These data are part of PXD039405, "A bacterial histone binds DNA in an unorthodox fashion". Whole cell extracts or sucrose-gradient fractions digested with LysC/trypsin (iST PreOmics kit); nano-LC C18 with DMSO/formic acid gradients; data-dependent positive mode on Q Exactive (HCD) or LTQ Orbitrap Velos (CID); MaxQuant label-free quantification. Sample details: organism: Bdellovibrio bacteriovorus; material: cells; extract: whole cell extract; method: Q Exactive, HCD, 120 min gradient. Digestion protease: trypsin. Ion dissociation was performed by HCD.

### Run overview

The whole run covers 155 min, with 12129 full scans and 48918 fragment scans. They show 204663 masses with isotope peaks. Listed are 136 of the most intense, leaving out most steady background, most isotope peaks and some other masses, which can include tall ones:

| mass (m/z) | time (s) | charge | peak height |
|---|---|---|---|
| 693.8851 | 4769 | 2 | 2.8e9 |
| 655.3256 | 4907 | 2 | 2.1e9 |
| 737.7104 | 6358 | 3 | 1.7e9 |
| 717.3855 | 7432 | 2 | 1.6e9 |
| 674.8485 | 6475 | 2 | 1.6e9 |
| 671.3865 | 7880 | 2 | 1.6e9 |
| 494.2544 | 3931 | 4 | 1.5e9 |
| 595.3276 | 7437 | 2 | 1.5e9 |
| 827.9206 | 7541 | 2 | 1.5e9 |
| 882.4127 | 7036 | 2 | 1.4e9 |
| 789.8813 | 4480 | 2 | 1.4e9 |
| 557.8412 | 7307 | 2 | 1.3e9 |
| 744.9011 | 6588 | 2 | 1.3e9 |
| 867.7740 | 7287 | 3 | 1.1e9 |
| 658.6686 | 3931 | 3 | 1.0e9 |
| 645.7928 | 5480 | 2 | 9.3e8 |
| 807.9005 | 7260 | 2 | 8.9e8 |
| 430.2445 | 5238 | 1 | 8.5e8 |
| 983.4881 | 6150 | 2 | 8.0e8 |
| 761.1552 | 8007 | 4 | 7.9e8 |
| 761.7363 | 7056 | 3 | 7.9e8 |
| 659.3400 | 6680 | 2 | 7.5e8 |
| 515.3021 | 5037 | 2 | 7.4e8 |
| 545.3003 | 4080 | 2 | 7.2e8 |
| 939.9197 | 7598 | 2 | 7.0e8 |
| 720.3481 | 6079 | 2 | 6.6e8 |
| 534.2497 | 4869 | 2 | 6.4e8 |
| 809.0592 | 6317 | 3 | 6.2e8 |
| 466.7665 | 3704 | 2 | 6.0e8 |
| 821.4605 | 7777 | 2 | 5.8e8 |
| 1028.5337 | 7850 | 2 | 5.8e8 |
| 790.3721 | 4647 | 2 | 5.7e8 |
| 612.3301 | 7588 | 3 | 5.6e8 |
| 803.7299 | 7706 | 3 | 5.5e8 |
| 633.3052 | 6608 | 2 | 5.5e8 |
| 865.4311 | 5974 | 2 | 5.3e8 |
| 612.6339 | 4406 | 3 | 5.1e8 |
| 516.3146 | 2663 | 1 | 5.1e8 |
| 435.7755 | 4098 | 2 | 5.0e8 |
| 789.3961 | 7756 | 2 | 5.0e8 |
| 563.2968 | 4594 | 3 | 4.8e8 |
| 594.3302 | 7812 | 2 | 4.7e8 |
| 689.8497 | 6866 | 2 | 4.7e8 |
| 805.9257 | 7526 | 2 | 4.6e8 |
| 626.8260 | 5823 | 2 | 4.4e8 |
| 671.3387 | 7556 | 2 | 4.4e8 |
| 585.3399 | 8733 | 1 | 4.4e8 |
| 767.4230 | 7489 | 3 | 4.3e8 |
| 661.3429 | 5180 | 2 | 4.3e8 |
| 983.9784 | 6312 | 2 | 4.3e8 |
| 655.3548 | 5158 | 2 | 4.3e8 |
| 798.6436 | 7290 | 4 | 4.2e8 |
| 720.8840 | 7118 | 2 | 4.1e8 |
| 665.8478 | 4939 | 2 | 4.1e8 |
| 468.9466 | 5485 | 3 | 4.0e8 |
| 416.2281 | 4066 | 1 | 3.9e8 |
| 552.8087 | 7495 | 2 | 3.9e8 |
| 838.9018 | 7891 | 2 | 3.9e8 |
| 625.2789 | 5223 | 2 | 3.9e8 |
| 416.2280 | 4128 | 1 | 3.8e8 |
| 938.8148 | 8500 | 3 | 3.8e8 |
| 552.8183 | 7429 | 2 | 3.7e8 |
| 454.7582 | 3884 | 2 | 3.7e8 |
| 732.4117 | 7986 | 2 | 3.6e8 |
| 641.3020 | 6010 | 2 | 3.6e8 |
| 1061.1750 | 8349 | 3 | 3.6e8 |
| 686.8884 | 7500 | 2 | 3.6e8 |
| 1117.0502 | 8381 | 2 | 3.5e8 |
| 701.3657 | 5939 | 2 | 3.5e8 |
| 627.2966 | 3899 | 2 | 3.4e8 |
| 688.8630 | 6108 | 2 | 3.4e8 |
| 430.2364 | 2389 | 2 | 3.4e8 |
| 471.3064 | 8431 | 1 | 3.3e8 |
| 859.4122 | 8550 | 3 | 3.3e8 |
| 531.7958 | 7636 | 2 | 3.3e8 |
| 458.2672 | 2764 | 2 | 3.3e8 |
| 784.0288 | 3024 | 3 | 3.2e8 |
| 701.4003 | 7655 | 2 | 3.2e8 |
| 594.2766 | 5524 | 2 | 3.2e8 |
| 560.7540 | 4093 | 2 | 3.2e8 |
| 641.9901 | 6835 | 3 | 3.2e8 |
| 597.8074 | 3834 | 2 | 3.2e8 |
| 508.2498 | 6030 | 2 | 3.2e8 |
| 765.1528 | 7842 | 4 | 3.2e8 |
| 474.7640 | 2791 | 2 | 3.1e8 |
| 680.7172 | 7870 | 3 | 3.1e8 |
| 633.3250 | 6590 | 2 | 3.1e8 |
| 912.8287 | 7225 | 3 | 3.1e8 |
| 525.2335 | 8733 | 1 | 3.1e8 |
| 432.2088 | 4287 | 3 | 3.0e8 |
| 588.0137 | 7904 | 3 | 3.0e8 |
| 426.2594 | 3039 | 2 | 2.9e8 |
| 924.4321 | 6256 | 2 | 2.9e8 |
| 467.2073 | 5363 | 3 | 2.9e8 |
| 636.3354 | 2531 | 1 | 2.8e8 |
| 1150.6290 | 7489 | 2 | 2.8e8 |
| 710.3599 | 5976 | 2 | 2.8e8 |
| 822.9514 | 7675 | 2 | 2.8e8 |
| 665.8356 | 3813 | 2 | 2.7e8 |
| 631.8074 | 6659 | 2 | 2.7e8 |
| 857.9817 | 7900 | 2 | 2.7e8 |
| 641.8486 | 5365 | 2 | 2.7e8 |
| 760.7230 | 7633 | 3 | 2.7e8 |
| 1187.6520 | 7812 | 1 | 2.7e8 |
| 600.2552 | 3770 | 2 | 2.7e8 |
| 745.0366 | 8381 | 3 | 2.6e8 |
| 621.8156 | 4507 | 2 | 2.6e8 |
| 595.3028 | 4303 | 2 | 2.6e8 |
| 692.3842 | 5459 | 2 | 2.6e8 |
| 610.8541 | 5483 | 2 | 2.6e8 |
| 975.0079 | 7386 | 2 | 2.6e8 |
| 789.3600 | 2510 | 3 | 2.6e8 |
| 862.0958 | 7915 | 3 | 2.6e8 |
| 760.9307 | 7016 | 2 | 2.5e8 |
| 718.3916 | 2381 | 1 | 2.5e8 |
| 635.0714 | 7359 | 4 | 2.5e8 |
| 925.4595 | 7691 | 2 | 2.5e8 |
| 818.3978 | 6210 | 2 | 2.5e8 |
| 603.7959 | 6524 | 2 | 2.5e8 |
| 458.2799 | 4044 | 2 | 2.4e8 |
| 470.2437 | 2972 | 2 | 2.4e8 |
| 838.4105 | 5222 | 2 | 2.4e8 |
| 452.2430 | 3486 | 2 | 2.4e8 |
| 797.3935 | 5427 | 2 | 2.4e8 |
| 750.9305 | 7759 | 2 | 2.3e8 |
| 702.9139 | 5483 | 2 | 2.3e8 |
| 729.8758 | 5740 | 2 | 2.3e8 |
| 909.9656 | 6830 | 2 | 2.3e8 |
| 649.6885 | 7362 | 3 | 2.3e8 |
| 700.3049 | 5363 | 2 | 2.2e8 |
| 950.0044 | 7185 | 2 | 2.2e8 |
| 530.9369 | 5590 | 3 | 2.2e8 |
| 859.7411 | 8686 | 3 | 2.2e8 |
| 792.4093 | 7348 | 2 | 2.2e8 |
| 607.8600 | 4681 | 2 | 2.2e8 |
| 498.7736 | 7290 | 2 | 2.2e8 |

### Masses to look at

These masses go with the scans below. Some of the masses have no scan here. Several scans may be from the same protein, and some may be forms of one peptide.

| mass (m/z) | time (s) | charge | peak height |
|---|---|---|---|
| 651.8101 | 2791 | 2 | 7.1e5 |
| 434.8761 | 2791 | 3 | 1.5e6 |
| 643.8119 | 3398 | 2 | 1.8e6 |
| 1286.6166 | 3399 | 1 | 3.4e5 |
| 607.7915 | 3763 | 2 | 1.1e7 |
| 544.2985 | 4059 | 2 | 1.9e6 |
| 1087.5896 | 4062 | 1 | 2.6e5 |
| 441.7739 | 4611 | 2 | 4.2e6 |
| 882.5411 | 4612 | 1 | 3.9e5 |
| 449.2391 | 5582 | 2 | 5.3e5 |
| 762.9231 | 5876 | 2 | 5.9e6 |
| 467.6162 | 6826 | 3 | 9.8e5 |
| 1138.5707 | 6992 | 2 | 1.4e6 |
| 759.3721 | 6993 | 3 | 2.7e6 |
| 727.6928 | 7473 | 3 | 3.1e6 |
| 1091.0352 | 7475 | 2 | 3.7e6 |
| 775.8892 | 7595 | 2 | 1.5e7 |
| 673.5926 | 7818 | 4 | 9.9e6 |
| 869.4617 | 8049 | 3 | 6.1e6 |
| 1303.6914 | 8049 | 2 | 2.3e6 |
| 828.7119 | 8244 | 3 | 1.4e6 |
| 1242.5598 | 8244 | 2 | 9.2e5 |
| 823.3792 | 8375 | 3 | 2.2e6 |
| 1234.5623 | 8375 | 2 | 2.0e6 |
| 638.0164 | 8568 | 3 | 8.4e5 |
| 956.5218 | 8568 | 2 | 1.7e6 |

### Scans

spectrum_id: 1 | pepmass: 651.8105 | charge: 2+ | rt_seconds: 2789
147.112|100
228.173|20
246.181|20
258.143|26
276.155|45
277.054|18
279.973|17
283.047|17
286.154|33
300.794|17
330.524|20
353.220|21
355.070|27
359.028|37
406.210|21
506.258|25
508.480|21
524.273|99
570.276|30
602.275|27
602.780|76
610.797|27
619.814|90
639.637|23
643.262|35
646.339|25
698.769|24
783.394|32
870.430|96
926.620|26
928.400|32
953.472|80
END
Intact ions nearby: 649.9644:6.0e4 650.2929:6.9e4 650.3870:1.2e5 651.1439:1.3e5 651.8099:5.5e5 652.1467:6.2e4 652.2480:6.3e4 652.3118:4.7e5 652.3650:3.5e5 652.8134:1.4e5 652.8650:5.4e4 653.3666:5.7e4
Hits: {"VWM[+15.9949]SHGDVVEK": 0.99}
Source protein: GMP synthase [glutamine-hydrolyzing] (guaA, Q6MLD2)
Matched peaks: 147.112 y1, 258.143 y2-H2O, 276.155 y2, 286.154 b2, 570.276 y10-CH4SO²⁺, 602.275 y10²⁺, 619.814 parent-CH4SO²⁺, 646.339 y6, 783.394 y7, 870.430 y8, 928.400 b8, 953.472 y9-CH4SO

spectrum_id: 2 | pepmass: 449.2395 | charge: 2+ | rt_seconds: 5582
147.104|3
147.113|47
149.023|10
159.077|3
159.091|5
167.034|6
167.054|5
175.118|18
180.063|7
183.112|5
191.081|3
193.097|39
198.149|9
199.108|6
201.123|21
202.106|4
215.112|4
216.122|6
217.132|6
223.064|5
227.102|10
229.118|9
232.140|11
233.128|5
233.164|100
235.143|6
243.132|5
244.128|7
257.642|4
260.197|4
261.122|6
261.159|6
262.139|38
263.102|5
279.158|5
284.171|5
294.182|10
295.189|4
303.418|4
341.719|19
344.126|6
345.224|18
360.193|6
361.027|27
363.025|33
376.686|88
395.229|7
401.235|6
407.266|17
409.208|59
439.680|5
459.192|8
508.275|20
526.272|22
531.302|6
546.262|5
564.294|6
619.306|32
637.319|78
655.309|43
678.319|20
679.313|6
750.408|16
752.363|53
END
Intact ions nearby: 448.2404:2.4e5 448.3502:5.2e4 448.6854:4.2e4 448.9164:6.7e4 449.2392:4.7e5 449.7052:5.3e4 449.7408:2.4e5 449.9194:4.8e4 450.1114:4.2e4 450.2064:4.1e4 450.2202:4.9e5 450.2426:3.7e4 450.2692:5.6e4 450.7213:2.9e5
Hits: {"FIEVFDK": 0.99}
Source protein: GMP synthase [glutamine-hydrolyzing] (guaA, Q6MLD2)
Matched peaks: 147.113 y1, 233.164 a2, 244.128 y2-H2O, 261.159 b2, 262.139 y2, 409.208 y3, 508.275 y4, 619.306 y5-H2O, 637.319 y5, 750.408 y6

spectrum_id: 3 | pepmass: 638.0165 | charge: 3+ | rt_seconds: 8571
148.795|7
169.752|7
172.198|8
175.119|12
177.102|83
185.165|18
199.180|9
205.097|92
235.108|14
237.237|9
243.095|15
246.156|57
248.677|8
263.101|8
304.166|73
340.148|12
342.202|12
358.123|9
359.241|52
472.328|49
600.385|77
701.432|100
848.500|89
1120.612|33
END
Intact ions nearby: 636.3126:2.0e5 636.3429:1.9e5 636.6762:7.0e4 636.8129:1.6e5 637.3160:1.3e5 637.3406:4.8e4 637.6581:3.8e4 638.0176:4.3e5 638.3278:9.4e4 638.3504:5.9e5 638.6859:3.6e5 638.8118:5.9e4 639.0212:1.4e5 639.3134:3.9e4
Hits: {"GFVILDFGSQFTQLIAR": 0.99}
Source protein: GMP synthase [glutamine-hydrolyzing] (guaA, Q6MLD2)
Matched peaks: 175.119 y1, 177.102 a2, 205.097 b2, 235.108 int. DF-CO, 246.156 y2, 263.101 int. DF, 304.166 b3, 342.202 int. ILD, 359.241 y3, 472.328 y4, 600.385 y5, 701.432 y6, 848.500 y7, 1120.612 y10

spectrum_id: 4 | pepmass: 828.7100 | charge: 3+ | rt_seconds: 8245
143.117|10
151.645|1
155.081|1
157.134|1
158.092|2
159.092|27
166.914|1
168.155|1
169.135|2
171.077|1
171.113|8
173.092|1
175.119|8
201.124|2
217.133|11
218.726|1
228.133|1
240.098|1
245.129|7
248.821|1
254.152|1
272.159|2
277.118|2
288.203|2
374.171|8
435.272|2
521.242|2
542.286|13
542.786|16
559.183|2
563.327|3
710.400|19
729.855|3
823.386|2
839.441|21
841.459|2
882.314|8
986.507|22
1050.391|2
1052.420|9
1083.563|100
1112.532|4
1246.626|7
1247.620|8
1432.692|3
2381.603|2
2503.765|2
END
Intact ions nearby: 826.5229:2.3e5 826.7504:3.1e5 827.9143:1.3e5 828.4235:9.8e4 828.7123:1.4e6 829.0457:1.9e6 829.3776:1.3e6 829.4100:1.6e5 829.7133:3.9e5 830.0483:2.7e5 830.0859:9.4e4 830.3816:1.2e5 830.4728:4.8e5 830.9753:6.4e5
Hits: {"AVTSSDGM[+15.9949]TADWYPFEFQFLR": 0.99}
Source protein: GMP synthase [glutamine-hydrolyzing] (guaA, Q6MLD2)
Matched peaks: 143.117 a2, 155.081 int. TA-H2O, 158.092 y1-NH3, 159.092 W immonium, 171.113 b2, 173.092 int. TA, 175.119 y1, 201.124 int. VT, 217.133 int. PF-CO, 245.129 int. PF, 254.152 b3-H2O, 272.159 b3, 277.118 int. FE, 288.203 y2, 374.171 int. PFE, 435.272 y3, 521.242 int. PFEF, 542.286 y8²⁺, 542.786 y8²⁺ 13C, 563.327 y4, 710.400 y5, 839.441 y6, 986.507 y7, 1052.420 b11, 1083.563 y8, 1246.626 y9, 1247.620 y9 13C, 1432.692 y10

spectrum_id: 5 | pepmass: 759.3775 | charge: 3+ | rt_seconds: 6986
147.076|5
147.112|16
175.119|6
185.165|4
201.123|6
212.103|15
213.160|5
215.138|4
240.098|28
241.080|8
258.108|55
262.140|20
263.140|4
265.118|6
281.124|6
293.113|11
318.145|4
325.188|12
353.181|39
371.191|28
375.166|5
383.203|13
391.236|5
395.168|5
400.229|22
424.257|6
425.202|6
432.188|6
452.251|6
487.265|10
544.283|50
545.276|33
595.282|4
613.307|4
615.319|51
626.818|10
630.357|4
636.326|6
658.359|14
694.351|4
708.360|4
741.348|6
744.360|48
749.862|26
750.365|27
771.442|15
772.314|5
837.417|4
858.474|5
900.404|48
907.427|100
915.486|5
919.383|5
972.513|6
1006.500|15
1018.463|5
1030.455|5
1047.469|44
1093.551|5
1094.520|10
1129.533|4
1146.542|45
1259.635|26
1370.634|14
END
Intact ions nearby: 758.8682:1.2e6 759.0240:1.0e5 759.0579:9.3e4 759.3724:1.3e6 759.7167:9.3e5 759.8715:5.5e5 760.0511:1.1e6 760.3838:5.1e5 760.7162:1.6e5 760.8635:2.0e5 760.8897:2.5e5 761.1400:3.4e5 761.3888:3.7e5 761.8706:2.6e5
Hits: {"NPYGIILSGGPNSVYEAGSPQR": 0.90}
Source protein: GMP synthase [glutamine-hydrolyzing] (guaA, Q6MLD2)
Matched peaks: 175.119 y1, 201.123 int. LS, 212.103 b2, 240.098 int. EAG-H2O, 258.108 int. EAG, 263.140 int. VY, 265.118 int. YE-CO, 293.113 int. YE, 318.145 int. PYG, 375.166 b3, 383.203 y3-NH3, 400.229 y3, 432.188 b4, 487.265 y4, 544.283 y5, 545.276 b5, 595.282 y11-H2O²⁺, 615.319 y6, 630.357 a6, 658.359 b6, 744.360 y7, 771.442 b7, 858.474 b8, 907.427 y8, 915.486 b9, 972.513 b10, 1006.500 y9

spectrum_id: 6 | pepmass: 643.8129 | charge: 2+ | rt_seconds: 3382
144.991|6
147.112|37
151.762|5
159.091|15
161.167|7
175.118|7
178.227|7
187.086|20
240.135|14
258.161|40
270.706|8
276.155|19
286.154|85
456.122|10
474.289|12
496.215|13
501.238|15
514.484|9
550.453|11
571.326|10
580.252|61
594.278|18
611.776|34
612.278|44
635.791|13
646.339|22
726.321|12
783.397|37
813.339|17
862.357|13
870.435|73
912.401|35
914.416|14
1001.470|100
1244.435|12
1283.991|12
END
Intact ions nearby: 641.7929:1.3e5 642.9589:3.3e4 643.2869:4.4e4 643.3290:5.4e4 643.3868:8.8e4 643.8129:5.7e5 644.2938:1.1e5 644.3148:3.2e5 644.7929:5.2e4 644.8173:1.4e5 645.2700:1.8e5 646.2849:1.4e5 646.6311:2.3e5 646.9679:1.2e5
Against scan 1, this peptide measures about 16.00 Da lighter. The peaks in common include scan 1's b2, y1, y2, y6, y7 and y8. Moved by the same mass, divided by the ion's charge: scan 1's b8 to 912.401, y10²⁺ to 594.278.
Hits: {"VWMSHGDVVEK": 0.99}
Source protein: GMP synthase [glutamine-hydrolyzing] (guaA, Q6MLD2)
Matched peaks: 147.112 y1, 159.091 W immonium, 258.161 a2, 276.155 y2, 286.154 b2, 474.289 y4, 501.238 y9²⁺, 594.278 y10²⁺, 646.339 y6, 783.397 y7, 813.339 b7, 870.435 y8, 912.401 b8, 1001.470 y9

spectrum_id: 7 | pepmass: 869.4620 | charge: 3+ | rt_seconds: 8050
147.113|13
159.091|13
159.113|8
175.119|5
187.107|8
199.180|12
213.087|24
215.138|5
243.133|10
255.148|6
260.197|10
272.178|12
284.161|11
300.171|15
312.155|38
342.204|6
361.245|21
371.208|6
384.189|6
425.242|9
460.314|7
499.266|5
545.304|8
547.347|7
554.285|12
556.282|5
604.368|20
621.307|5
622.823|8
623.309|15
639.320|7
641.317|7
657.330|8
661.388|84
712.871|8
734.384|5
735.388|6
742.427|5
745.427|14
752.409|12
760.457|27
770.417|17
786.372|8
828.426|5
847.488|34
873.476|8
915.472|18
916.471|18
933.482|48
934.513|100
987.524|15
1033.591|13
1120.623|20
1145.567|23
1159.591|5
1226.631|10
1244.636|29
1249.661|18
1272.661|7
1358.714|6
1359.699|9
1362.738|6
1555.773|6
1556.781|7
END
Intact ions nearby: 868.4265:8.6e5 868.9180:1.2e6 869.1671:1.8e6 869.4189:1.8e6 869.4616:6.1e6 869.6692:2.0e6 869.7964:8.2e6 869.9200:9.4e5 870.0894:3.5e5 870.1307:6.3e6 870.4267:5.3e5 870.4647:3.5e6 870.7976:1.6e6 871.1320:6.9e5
Hits: {"WLAQGTLYPDVIESVSSVGGSVTIK": 0.98}
Source protein: GMP synthase [glutamine-hydrolyzing] (guaA, Q6MLD2)
Matched peaks: 147.113 y1, 159.091 W immonium, 159.113 int. SV-CO, 187.107 int. SV, 213.087 int. PD, 215.138 int. TL, 243.133 int. IE, 260.197 y2, 272.178 a2, 300.171 b2, 312.155 int. PDV, 342.204 int. VIE, 361.245 y3, 371.208 b3, 425.242 int. PDVI, 460.314 y4, 499.266 b4, 547.347 y5, 554.285 int. PDVIE, 556.282 b5, 604.368 y6, 639.320 b6-H2O, 641.317 int. PDVIES, 657.330 b6, 661.388 y7, 742.427 a7, 752.409 b7-H2O, 760.457 y8, 770.417 b7, 847.488 y9, 915.472 b8-H2O, 916.471 b8-H2O 13C, 933.482 b8, 934.513 y10, 1033.591 y11, 1120.623 y12, 1145.567 b10, 1226.631 b11-H2O, 1244.636 b11, 1249.661 y13, 1362.738 y14, 1555.773 b14-H2O, 1556.781 b14-H2O 13C
Looks chimeric with: IIWEFADHLSEEVDAEASASGDINQSLEQLR (4+), giving 175.119 y1, 545.304 y4, 873.476 y7, 987.524 y8, 1272.661 y11

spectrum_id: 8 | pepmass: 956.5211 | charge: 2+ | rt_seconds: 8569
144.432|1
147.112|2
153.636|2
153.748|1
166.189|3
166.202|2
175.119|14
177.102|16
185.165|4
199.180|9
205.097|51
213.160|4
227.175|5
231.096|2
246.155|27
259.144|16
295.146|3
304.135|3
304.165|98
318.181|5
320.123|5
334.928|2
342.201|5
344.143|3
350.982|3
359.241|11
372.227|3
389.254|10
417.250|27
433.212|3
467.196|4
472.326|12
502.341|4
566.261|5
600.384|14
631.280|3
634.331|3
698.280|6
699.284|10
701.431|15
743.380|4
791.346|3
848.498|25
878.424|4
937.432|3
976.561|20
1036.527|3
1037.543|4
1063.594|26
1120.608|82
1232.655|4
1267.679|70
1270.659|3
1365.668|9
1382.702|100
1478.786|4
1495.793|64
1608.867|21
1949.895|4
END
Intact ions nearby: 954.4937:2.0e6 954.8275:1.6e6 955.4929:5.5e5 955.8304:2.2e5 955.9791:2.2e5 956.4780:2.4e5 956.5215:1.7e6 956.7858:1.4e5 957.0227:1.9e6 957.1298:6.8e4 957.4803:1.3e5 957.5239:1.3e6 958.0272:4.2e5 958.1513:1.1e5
The same neutral mass as scan 3, at another charge and at about the same time. Recurring here: that scan's y1, y2, y3, y4, y5, y6, y7 and y10.
Hits: {"GFVILDFGSQFTQLIAR": 0.99}
Source protein: GMP synthase [glutamine-hydrolyzing] (guaA, Q6MLD2)
Matched peaks: 175.119 y1, 177.102 a2, 185.165 int. VI-CO, 199.180 int. IL-CO, 205.097 b2, 213.160 int. VI, 227.175 int. IL, 246.155 y2, 304.165 b3, 320.123 int. DFG, 342.201 int. ILD, 359.241 y3, 389.254 a4, 417.250 b4, 472.326 y4, 600.384 y5, 701.431 y6, 848.498 y7, 976.561 y8, 1063.594 y9, 1120.608 y10, 1267.679 y11, 1365.668 y12-NH3, 1382.702 y12, 1478.786 y13-NH3, 1495.793 y13, 1608.867 y14

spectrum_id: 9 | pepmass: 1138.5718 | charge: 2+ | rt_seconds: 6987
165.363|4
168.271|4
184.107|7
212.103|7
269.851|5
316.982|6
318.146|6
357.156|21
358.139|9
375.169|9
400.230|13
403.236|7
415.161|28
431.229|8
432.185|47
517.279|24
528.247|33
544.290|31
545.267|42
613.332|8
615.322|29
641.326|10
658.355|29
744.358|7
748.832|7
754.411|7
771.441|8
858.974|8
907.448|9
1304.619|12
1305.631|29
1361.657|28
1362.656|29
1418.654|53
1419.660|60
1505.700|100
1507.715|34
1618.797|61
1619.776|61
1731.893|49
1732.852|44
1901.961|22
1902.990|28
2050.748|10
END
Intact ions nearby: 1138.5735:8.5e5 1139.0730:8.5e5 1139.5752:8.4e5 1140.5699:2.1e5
The same neutral mass as scan 5, in a different charge state and at about the same time. Shared peaks include that scan's b4, b5, b6, b7, y3, y5, y6 and y7.
Hits: {"NPYGIILSGGPNSVYEAGSPQR": 0.99}
Source protein: GMP synthase [glutamine-hydrolyzing] (guaA, Q6MLD2)
Matched peaks: 184.107 a2, 212.103 b2, 318.146 int. PYG, 357.156 b3-H2O, 358.139 b3-NH3, 375.169 b3, 400.230 y3, 415.161 b4-NH3, 431.229 int. PYGI, 432.185 b4, 517.279 a5, 528.247 b5-NH3, 544.290 y5, 545.267 b5, 615.322 y6, 641.326 b6-NH3, 658.355 b6, 744.358 y7, 754.411 b7-NH3, 771.441 b7, 1304.619 y12, 1361.657 y13, 1362.656 y13 13C, 1418.654 y14, 1419.660 y14 13C, 1505.700 y15, 1618.797 y16, 1731.893 y17, 1732.852 b17, 1901.961 y19

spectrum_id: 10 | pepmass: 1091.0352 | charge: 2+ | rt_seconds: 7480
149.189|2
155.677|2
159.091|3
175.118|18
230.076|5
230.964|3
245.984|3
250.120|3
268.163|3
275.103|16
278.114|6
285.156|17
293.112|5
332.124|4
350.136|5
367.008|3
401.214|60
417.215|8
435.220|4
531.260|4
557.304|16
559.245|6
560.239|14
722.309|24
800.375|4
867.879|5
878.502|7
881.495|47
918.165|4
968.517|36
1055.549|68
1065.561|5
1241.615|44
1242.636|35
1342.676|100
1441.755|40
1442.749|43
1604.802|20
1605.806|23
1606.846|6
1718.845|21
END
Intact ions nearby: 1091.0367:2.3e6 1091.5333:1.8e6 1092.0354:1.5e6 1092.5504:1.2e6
Hits: {"EYGLNYVTWSSPVQGVPER": 0.99}
Source protein: GMP synthase [glutamine-hydrolyzing] (guaA, Q6MLD2)
Matched peaks: 159.091 W immonium, 175.118 y1, 250.120 int. NY-CO, 275.103 b2-H2O, 278.114 int. NY, 285.156 int. GLN, 293.112 b2, 332.124 b3-H2O, 350.136 b3, 401.214 y3, 557.304 y5, 559.245 b5-H2O, 560.239 b5-NH3, 722.309 b6-H2O, 881.495 y8, 968.517 y9, 1055.549 y10, 1241.615 y11, 1342.676 y12, 1441.755 y13, 1442.749 y13 13C, 1604.802 y14, 1605.806 y14 13C, 1718.845 y15

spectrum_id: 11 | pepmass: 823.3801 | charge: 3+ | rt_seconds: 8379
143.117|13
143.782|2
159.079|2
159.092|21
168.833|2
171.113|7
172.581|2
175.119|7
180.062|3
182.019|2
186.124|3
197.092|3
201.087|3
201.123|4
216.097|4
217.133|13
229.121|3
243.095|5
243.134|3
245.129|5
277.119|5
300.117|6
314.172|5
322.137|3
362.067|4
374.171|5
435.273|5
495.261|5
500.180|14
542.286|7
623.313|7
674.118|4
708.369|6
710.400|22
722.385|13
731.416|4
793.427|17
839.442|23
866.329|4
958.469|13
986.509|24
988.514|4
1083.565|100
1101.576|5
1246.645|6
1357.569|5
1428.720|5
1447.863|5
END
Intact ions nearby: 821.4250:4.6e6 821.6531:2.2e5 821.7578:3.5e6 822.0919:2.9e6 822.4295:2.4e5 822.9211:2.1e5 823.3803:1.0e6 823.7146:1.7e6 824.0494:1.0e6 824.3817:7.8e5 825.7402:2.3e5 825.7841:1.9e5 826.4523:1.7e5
Compared with scan 4, the neutral mass is about 15.99 Da lighter. Recurring here: scan 4's b2, y1, y3, y5, y6, y7, y8 and y8²⁺.
Hits: {"AVTSSDGMTADWYPFEFQFLR": 0.90}
Source protein: GMP synthase [glutamine-hydrolyzing] (guaA, Q6MLD2)
Matched peaks: 143.117 a2, 159.092 W immonium, 171.113 b2, 175.119 y1, 201.123 int. VT, 217.133 int. PF-CO, 245.129 int. PF, 277.119 int. FE, 374.171 int. PFE, 435.273 y3, 542.286 y8²⁺, 710.400 y5, 839.442 y6, 986.509 y7, 1083.565 y8

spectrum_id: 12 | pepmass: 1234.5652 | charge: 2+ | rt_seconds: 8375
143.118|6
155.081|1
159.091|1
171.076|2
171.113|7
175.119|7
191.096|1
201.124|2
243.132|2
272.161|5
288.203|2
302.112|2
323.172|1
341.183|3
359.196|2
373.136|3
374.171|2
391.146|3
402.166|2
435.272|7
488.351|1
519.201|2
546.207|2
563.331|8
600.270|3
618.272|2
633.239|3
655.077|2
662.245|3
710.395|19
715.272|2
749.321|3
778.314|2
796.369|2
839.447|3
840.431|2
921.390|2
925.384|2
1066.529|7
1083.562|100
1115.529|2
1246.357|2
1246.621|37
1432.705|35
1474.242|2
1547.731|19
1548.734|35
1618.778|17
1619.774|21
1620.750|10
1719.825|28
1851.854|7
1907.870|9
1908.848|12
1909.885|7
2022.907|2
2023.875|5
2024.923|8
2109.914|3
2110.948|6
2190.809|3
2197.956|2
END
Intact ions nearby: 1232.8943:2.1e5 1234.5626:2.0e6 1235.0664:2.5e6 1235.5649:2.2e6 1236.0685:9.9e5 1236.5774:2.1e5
The same neutral mass as scan 11, in a different charge state and at about the same time. Shared peaks include that scan's b2, y1, y3, y5, y6 and y8.
Hits: {"AVTSSDGMTADWYPFEFQFLR": 0.99}
Source protein: GMP synthase [glutamine-hydrolyzing] (guaA, Q6MLD2)
Matched peaks: 143.118 a2, 159.091 W immonium, 171.113 b2, 175.119 y1, 201.124 int. VT, 272.161 b3, 288.203 y2, 302.112 int. DW, 341.183 b4-H2O, 359.196 b4, 374.171 int. PFE, 391.146 int. TSSD, 435.272 y3, 563.331 y4, 600.270 b7-H2O, 618.272 b7, 710.395 y5, 749.321 b8, 796.369 int. PFEFQF, 839.447 y6, 921.390 b10, 1066.529 y8-NH3, 1083.562 y8, 1246.621 y9, 1432.705 y10, 1547.731 y11, 1548.734 y11 13C, 1618.778 y12, 1619.774 y12 13C, 1719.825 y13, 1907.870 y15, 2022.907 y16, 2109.914 y17

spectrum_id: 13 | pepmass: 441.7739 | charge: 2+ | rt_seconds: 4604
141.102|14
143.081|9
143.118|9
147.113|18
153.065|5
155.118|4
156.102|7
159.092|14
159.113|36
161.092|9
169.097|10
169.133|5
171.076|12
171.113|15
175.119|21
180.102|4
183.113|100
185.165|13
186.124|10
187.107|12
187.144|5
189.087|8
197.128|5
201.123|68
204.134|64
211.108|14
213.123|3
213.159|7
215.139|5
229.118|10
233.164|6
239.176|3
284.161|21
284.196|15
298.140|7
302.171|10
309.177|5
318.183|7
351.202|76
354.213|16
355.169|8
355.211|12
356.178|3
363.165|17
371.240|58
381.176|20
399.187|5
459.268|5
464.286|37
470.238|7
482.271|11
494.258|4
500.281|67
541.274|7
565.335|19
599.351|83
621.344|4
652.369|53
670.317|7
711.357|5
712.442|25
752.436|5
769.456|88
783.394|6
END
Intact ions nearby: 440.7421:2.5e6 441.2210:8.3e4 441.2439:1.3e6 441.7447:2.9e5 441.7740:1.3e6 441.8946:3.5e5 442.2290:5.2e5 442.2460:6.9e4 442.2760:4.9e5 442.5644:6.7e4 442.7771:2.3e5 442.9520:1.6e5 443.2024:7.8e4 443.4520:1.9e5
Hits: {"LGLVEPVR": 0.99}
Source protein: GMP synthase [glutamine-hydrolyzing] (guaA, Q6MLD2)
Matched peaks: 143.118 a2, 171.113 b2, 175.119 y1, 284.196 b3, 354.213 y3-NH3, 371.240 y3, 482.271 y4-H2O, 500.281 y4, 599.351 y5, 752.436 y7-NH3, 769.456 y7
Looks chimeric with: SVPAWLEADHAK (3+), giving 147.113 y1, 187.107 b2, 284.161 b3, 355.211 y3, 470.238 y4, 541.274 b5, 670.317 y6, 783.394 y7

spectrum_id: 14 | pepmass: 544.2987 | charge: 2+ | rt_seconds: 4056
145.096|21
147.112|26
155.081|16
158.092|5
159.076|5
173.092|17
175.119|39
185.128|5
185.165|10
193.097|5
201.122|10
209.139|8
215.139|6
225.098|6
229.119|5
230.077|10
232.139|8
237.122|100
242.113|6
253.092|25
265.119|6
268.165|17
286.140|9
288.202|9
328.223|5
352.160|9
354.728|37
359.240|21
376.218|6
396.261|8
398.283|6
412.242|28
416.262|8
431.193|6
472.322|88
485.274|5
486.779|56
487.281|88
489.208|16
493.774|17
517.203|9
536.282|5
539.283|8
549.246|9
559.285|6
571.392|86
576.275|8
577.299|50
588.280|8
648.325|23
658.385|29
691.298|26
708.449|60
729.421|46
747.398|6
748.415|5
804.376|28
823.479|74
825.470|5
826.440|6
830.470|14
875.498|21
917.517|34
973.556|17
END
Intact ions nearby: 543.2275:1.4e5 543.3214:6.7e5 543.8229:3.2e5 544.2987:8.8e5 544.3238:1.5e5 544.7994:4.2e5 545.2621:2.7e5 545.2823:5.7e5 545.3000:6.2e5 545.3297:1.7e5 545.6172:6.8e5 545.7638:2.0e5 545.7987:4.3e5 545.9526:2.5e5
Hits: {"TYDHVLALR": 0.99}
Source protein: GMP synthase [glutamine-hydrolyzing] (guaA, Q6MLD2)
Matched peaks: 158.092 y1-NH3, 175.119 y1, 185.128 int. LA, 225.098 int. DH-CO, 237.122 a2, 253.092 int. DH, 265.119 b2, 288.202 y2, 352.160 int. DHV, 354.728 y6²⁺, 359.240 y3, 412.242 y7²⁺, 472.322 y4, 489.208 a4, 493.774 y8²⁺, 517.203 b4, 571.392 y5, 708.449 y6, 823.479 y7

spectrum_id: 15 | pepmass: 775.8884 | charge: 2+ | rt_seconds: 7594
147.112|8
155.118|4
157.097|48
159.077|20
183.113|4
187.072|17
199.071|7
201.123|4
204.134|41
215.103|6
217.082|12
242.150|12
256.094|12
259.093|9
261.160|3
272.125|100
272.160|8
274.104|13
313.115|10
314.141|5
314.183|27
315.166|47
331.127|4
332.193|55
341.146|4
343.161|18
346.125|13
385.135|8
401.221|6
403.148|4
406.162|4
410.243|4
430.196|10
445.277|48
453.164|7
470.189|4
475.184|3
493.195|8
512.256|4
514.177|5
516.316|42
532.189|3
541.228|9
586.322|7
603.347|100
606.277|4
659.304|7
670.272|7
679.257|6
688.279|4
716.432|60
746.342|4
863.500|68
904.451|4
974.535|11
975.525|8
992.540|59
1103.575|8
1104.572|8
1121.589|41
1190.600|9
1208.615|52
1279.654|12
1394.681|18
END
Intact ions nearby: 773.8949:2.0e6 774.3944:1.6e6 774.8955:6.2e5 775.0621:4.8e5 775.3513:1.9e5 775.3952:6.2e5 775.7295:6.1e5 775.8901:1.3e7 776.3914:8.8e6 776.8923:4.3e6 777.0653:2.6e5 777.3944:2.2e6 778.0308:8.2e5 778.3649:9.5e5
Hits: {"GVDASEEFLSALQGK": 0.99}
Source protein: GMP synthase [glutamine-hydrolyzing] (guaA, Q6MLD2)
Matched peaks: 147.112 y1, 157.097 b2, 159.077 int. AS, 183.113 int. LS-H2O, 187.072 int. DA, 199.071 int. SE-H2O, 201.123 int. LS, 204.134 y2, 215.103 int. VD, 217.082 int. SE, 242.150 int. LQ, 256.094 int. DAS-H2O, 259.093 int. EE, 261.160 int. FL, 272.125 b3, 272.160 int. LSA, 274.104 int. DAS, 314.183 y3-H2O, 315.166 y3-NH3, 332.193 y3, 343.161 b4, 346.125 int. SEE, 403.148 int. DASE, 406.162 int. EEF, 430.196 b5, 445.277 y4, 493.195 int. SEEF, 516.316 y5, 541.228 b6-H2O, 586.322 y6-NH3, 603.347 y6, 670.272 b7-H2O, 688.279 b7, 716.432 y7, 863.500 y8, 974.535 y9-H2O, 975.525 y9-NH3, 992.540 y9, 1103.575 y10-H2O, 1104.572 y10-H2O 13C, 1121.589 y10, 1190.600 y11-H2O, 1208.615 y11, 1279.654 y12, 1394.681 y13

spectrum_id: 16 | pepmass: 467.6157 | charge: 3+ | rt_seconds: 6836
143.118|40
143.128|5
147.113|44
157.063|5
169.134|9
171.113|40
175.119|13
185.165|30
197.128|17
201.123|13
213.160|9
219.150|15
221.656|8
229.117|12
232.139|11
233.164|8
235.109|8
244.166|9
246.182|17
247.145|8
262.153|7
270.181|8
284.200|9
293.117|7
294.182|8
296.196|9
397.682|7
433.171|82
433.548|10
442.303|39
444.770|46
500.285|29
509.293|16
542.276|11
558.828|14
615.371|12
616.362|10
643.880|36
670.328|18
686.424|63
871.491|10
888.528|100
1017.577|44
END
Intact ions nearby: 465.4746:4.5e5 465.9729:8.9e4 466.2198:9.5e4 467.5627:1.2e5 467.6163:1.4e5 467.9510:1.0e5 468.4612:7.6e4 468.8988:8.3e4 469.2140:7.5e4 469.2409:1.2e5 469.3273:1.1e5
Hits: {"LGLVEPVRELFK selected as M+1": 0.99}
Source protein: GMP synthase [glutamine-hydrolyzing] (guaA, Q6MLD2)
Matched peaks: 143.118 a2, 147.113 y1, 169.134 int. PV-CO, 171.113 b2, 185.165 int. LV-CO, 197.128 int. PV, 201.123 int. VE-CO, 213.160 int. LV, 229.117 int. VE, 270.181 int. GLV, 284.200 b3, 294.182 y2, 444.770 y7²⁺, 500.285 y8-H2O²⁺, 509.293 y8²⁺, 558.828 y9²⁺, 615.371 y10²⁺, 643.880 y11²⁺, 888.528 y7, 1017.577 y8

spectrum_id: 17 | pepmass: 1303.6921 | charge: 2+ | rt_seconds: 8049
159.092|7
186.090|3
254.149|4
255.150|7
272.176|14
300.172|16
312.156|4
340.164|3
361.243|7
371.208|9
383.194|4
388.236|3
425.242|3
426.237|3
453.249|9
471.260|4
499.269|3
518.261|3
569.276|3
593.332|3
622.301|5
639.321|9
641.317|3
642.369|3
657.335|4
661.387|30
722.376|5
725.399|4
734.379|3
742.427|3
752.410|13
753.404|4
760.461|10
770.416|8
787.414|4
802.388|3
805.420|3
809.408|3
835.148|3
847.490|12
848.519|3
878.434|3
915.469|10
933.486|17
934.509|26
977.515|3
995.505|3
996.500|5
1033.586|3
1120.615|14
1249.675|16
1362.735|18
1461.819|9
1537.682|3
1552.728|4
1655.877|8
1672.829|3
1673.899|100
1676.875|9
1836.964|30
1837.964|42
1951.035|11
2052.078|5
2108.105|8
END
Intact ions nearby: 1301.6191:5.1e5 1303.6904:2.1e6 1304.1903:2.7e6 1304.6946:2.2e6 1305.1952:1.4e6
Same neutral mass as scan 7, in a different charge state and at about the same time. Shared peaks include that scan's y7, y8, y9, y10, y11, y12, y13 and y14.
Hits: {"WLAQGTLYPDVIESVSSVGGSVTIK": 0.99}
Source protein: GMP synthase [glutamine-hydrolyzing] (guaA, Q6MLD2)
Matched peaks: 159.092 W immonium, 272.176 a2, 300.172 b2, 312.156 int. PDV, 361.243 y3, 371.208 b3, 425.242 int. PDVI, 499.269 b4, 639.321 b6-H2O, 641.317 int. PDVIES, 657.335 b6, 661.387 y7, 742.427 a7, 752.410 b7-H2O, 753.404 b7-NH3, 760.461 y8, 770.416 b7, 847.490 y9, 915.469 b8-H2O, 933.486 b8, 934.509 y10, 1033.586 y11, 1120.615 y12, 1249.675 y13, 1362.735 y14, 1461.819 y15, 1655.877 y17-H2O, 1672.829 b15, 1673.899 y17, 1836.964 y18, 1837.964 y18 13C, 2108.105 y21

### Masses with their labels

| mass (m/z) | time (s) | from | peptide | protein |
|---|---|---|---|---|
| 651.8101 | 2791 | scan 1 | VWM[+15.9949]SHGDVVEK | guaA |
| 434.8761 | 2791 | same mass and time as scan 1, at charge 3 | VWM[+15.9949]SHGDVVEK | guaA |
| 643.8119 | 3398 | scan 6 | VWMSHGDVVEK | guaA |
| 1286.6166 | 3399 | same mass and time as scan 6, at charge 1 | VWMSHGDVVEK | guaA |
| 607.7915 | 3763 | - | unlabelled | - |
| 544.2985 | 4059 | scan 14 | TYDHVLALR | guaA |
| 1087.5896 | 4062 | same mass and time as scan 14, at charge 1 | TYDHVLALR | guaA |
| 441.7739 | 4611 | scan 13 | LGLVEPVR | guaA |
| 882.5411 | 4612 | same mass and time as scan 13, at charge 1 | LGLVEPVR | guaA |
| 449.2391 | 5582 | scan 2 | FIEVFDK | guaA |
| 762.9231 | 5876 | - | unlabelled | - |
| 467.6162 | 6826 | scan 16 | LGLVEPVRELFK selected as M+1 | guaA |
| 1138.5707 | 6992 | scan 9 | NPYGIILSGGPNSVYEAGSPQR | guaA |
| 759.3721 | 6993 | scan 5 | NPYGIILSGGPNSVYEAGSPQR | guaA |
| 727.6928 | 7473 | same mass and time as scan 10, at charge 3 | EYGLNYVTWSSPVQGVPER | guaA |
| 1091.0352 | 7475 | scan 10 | EYGLNYVTWSSPVQGVPER | guaA |
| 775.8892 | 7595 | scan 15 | GVDASEEFLSALQGK | guaA |
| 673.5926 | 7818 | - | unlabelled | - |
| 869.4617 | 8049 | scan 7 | WLAQGTLYPDVIESVSSVGGSVTIK | guaA |
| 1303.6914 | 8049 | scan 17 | WLAQGTLYPDVIESVSSVGGSVTIK | guaA |
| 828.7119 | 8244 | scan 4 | AVTSSDGM[+15.9949]TADWYPFEFQFLR | guaA |
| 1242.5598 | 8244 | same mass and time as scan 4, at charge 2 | AVTSSDGM[+15.9949]TADWYPFEFQFLR | guaA |
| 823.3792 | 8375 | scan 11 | AVTSSDGMTADWYPFEFQFLR | guaA |
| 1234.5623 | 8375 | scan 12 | AVTSSDGMTADWYPFEFQFLR | guaA |
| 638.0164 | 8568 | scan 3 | GFVILDFGSQFTQLIAR | guaA |
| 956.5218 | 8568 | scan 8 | GFVILDFGSQFTQLIAR | guaA |

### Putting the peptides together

- Scans 1, 2, 3, 4, 5, 6, 7, 8, 9, 10, 11, 12, 13, 14, 15, 16 and 17: 11 peptides of GMP synthase [glutamine-hydrolyzing] (guaA, Q6MLD2). These scans cover residues 3-19, 44-65, 101-119, 122-132, 269-283, 297-303, 313-337, 351-362 and 446-475 of its 506 residues.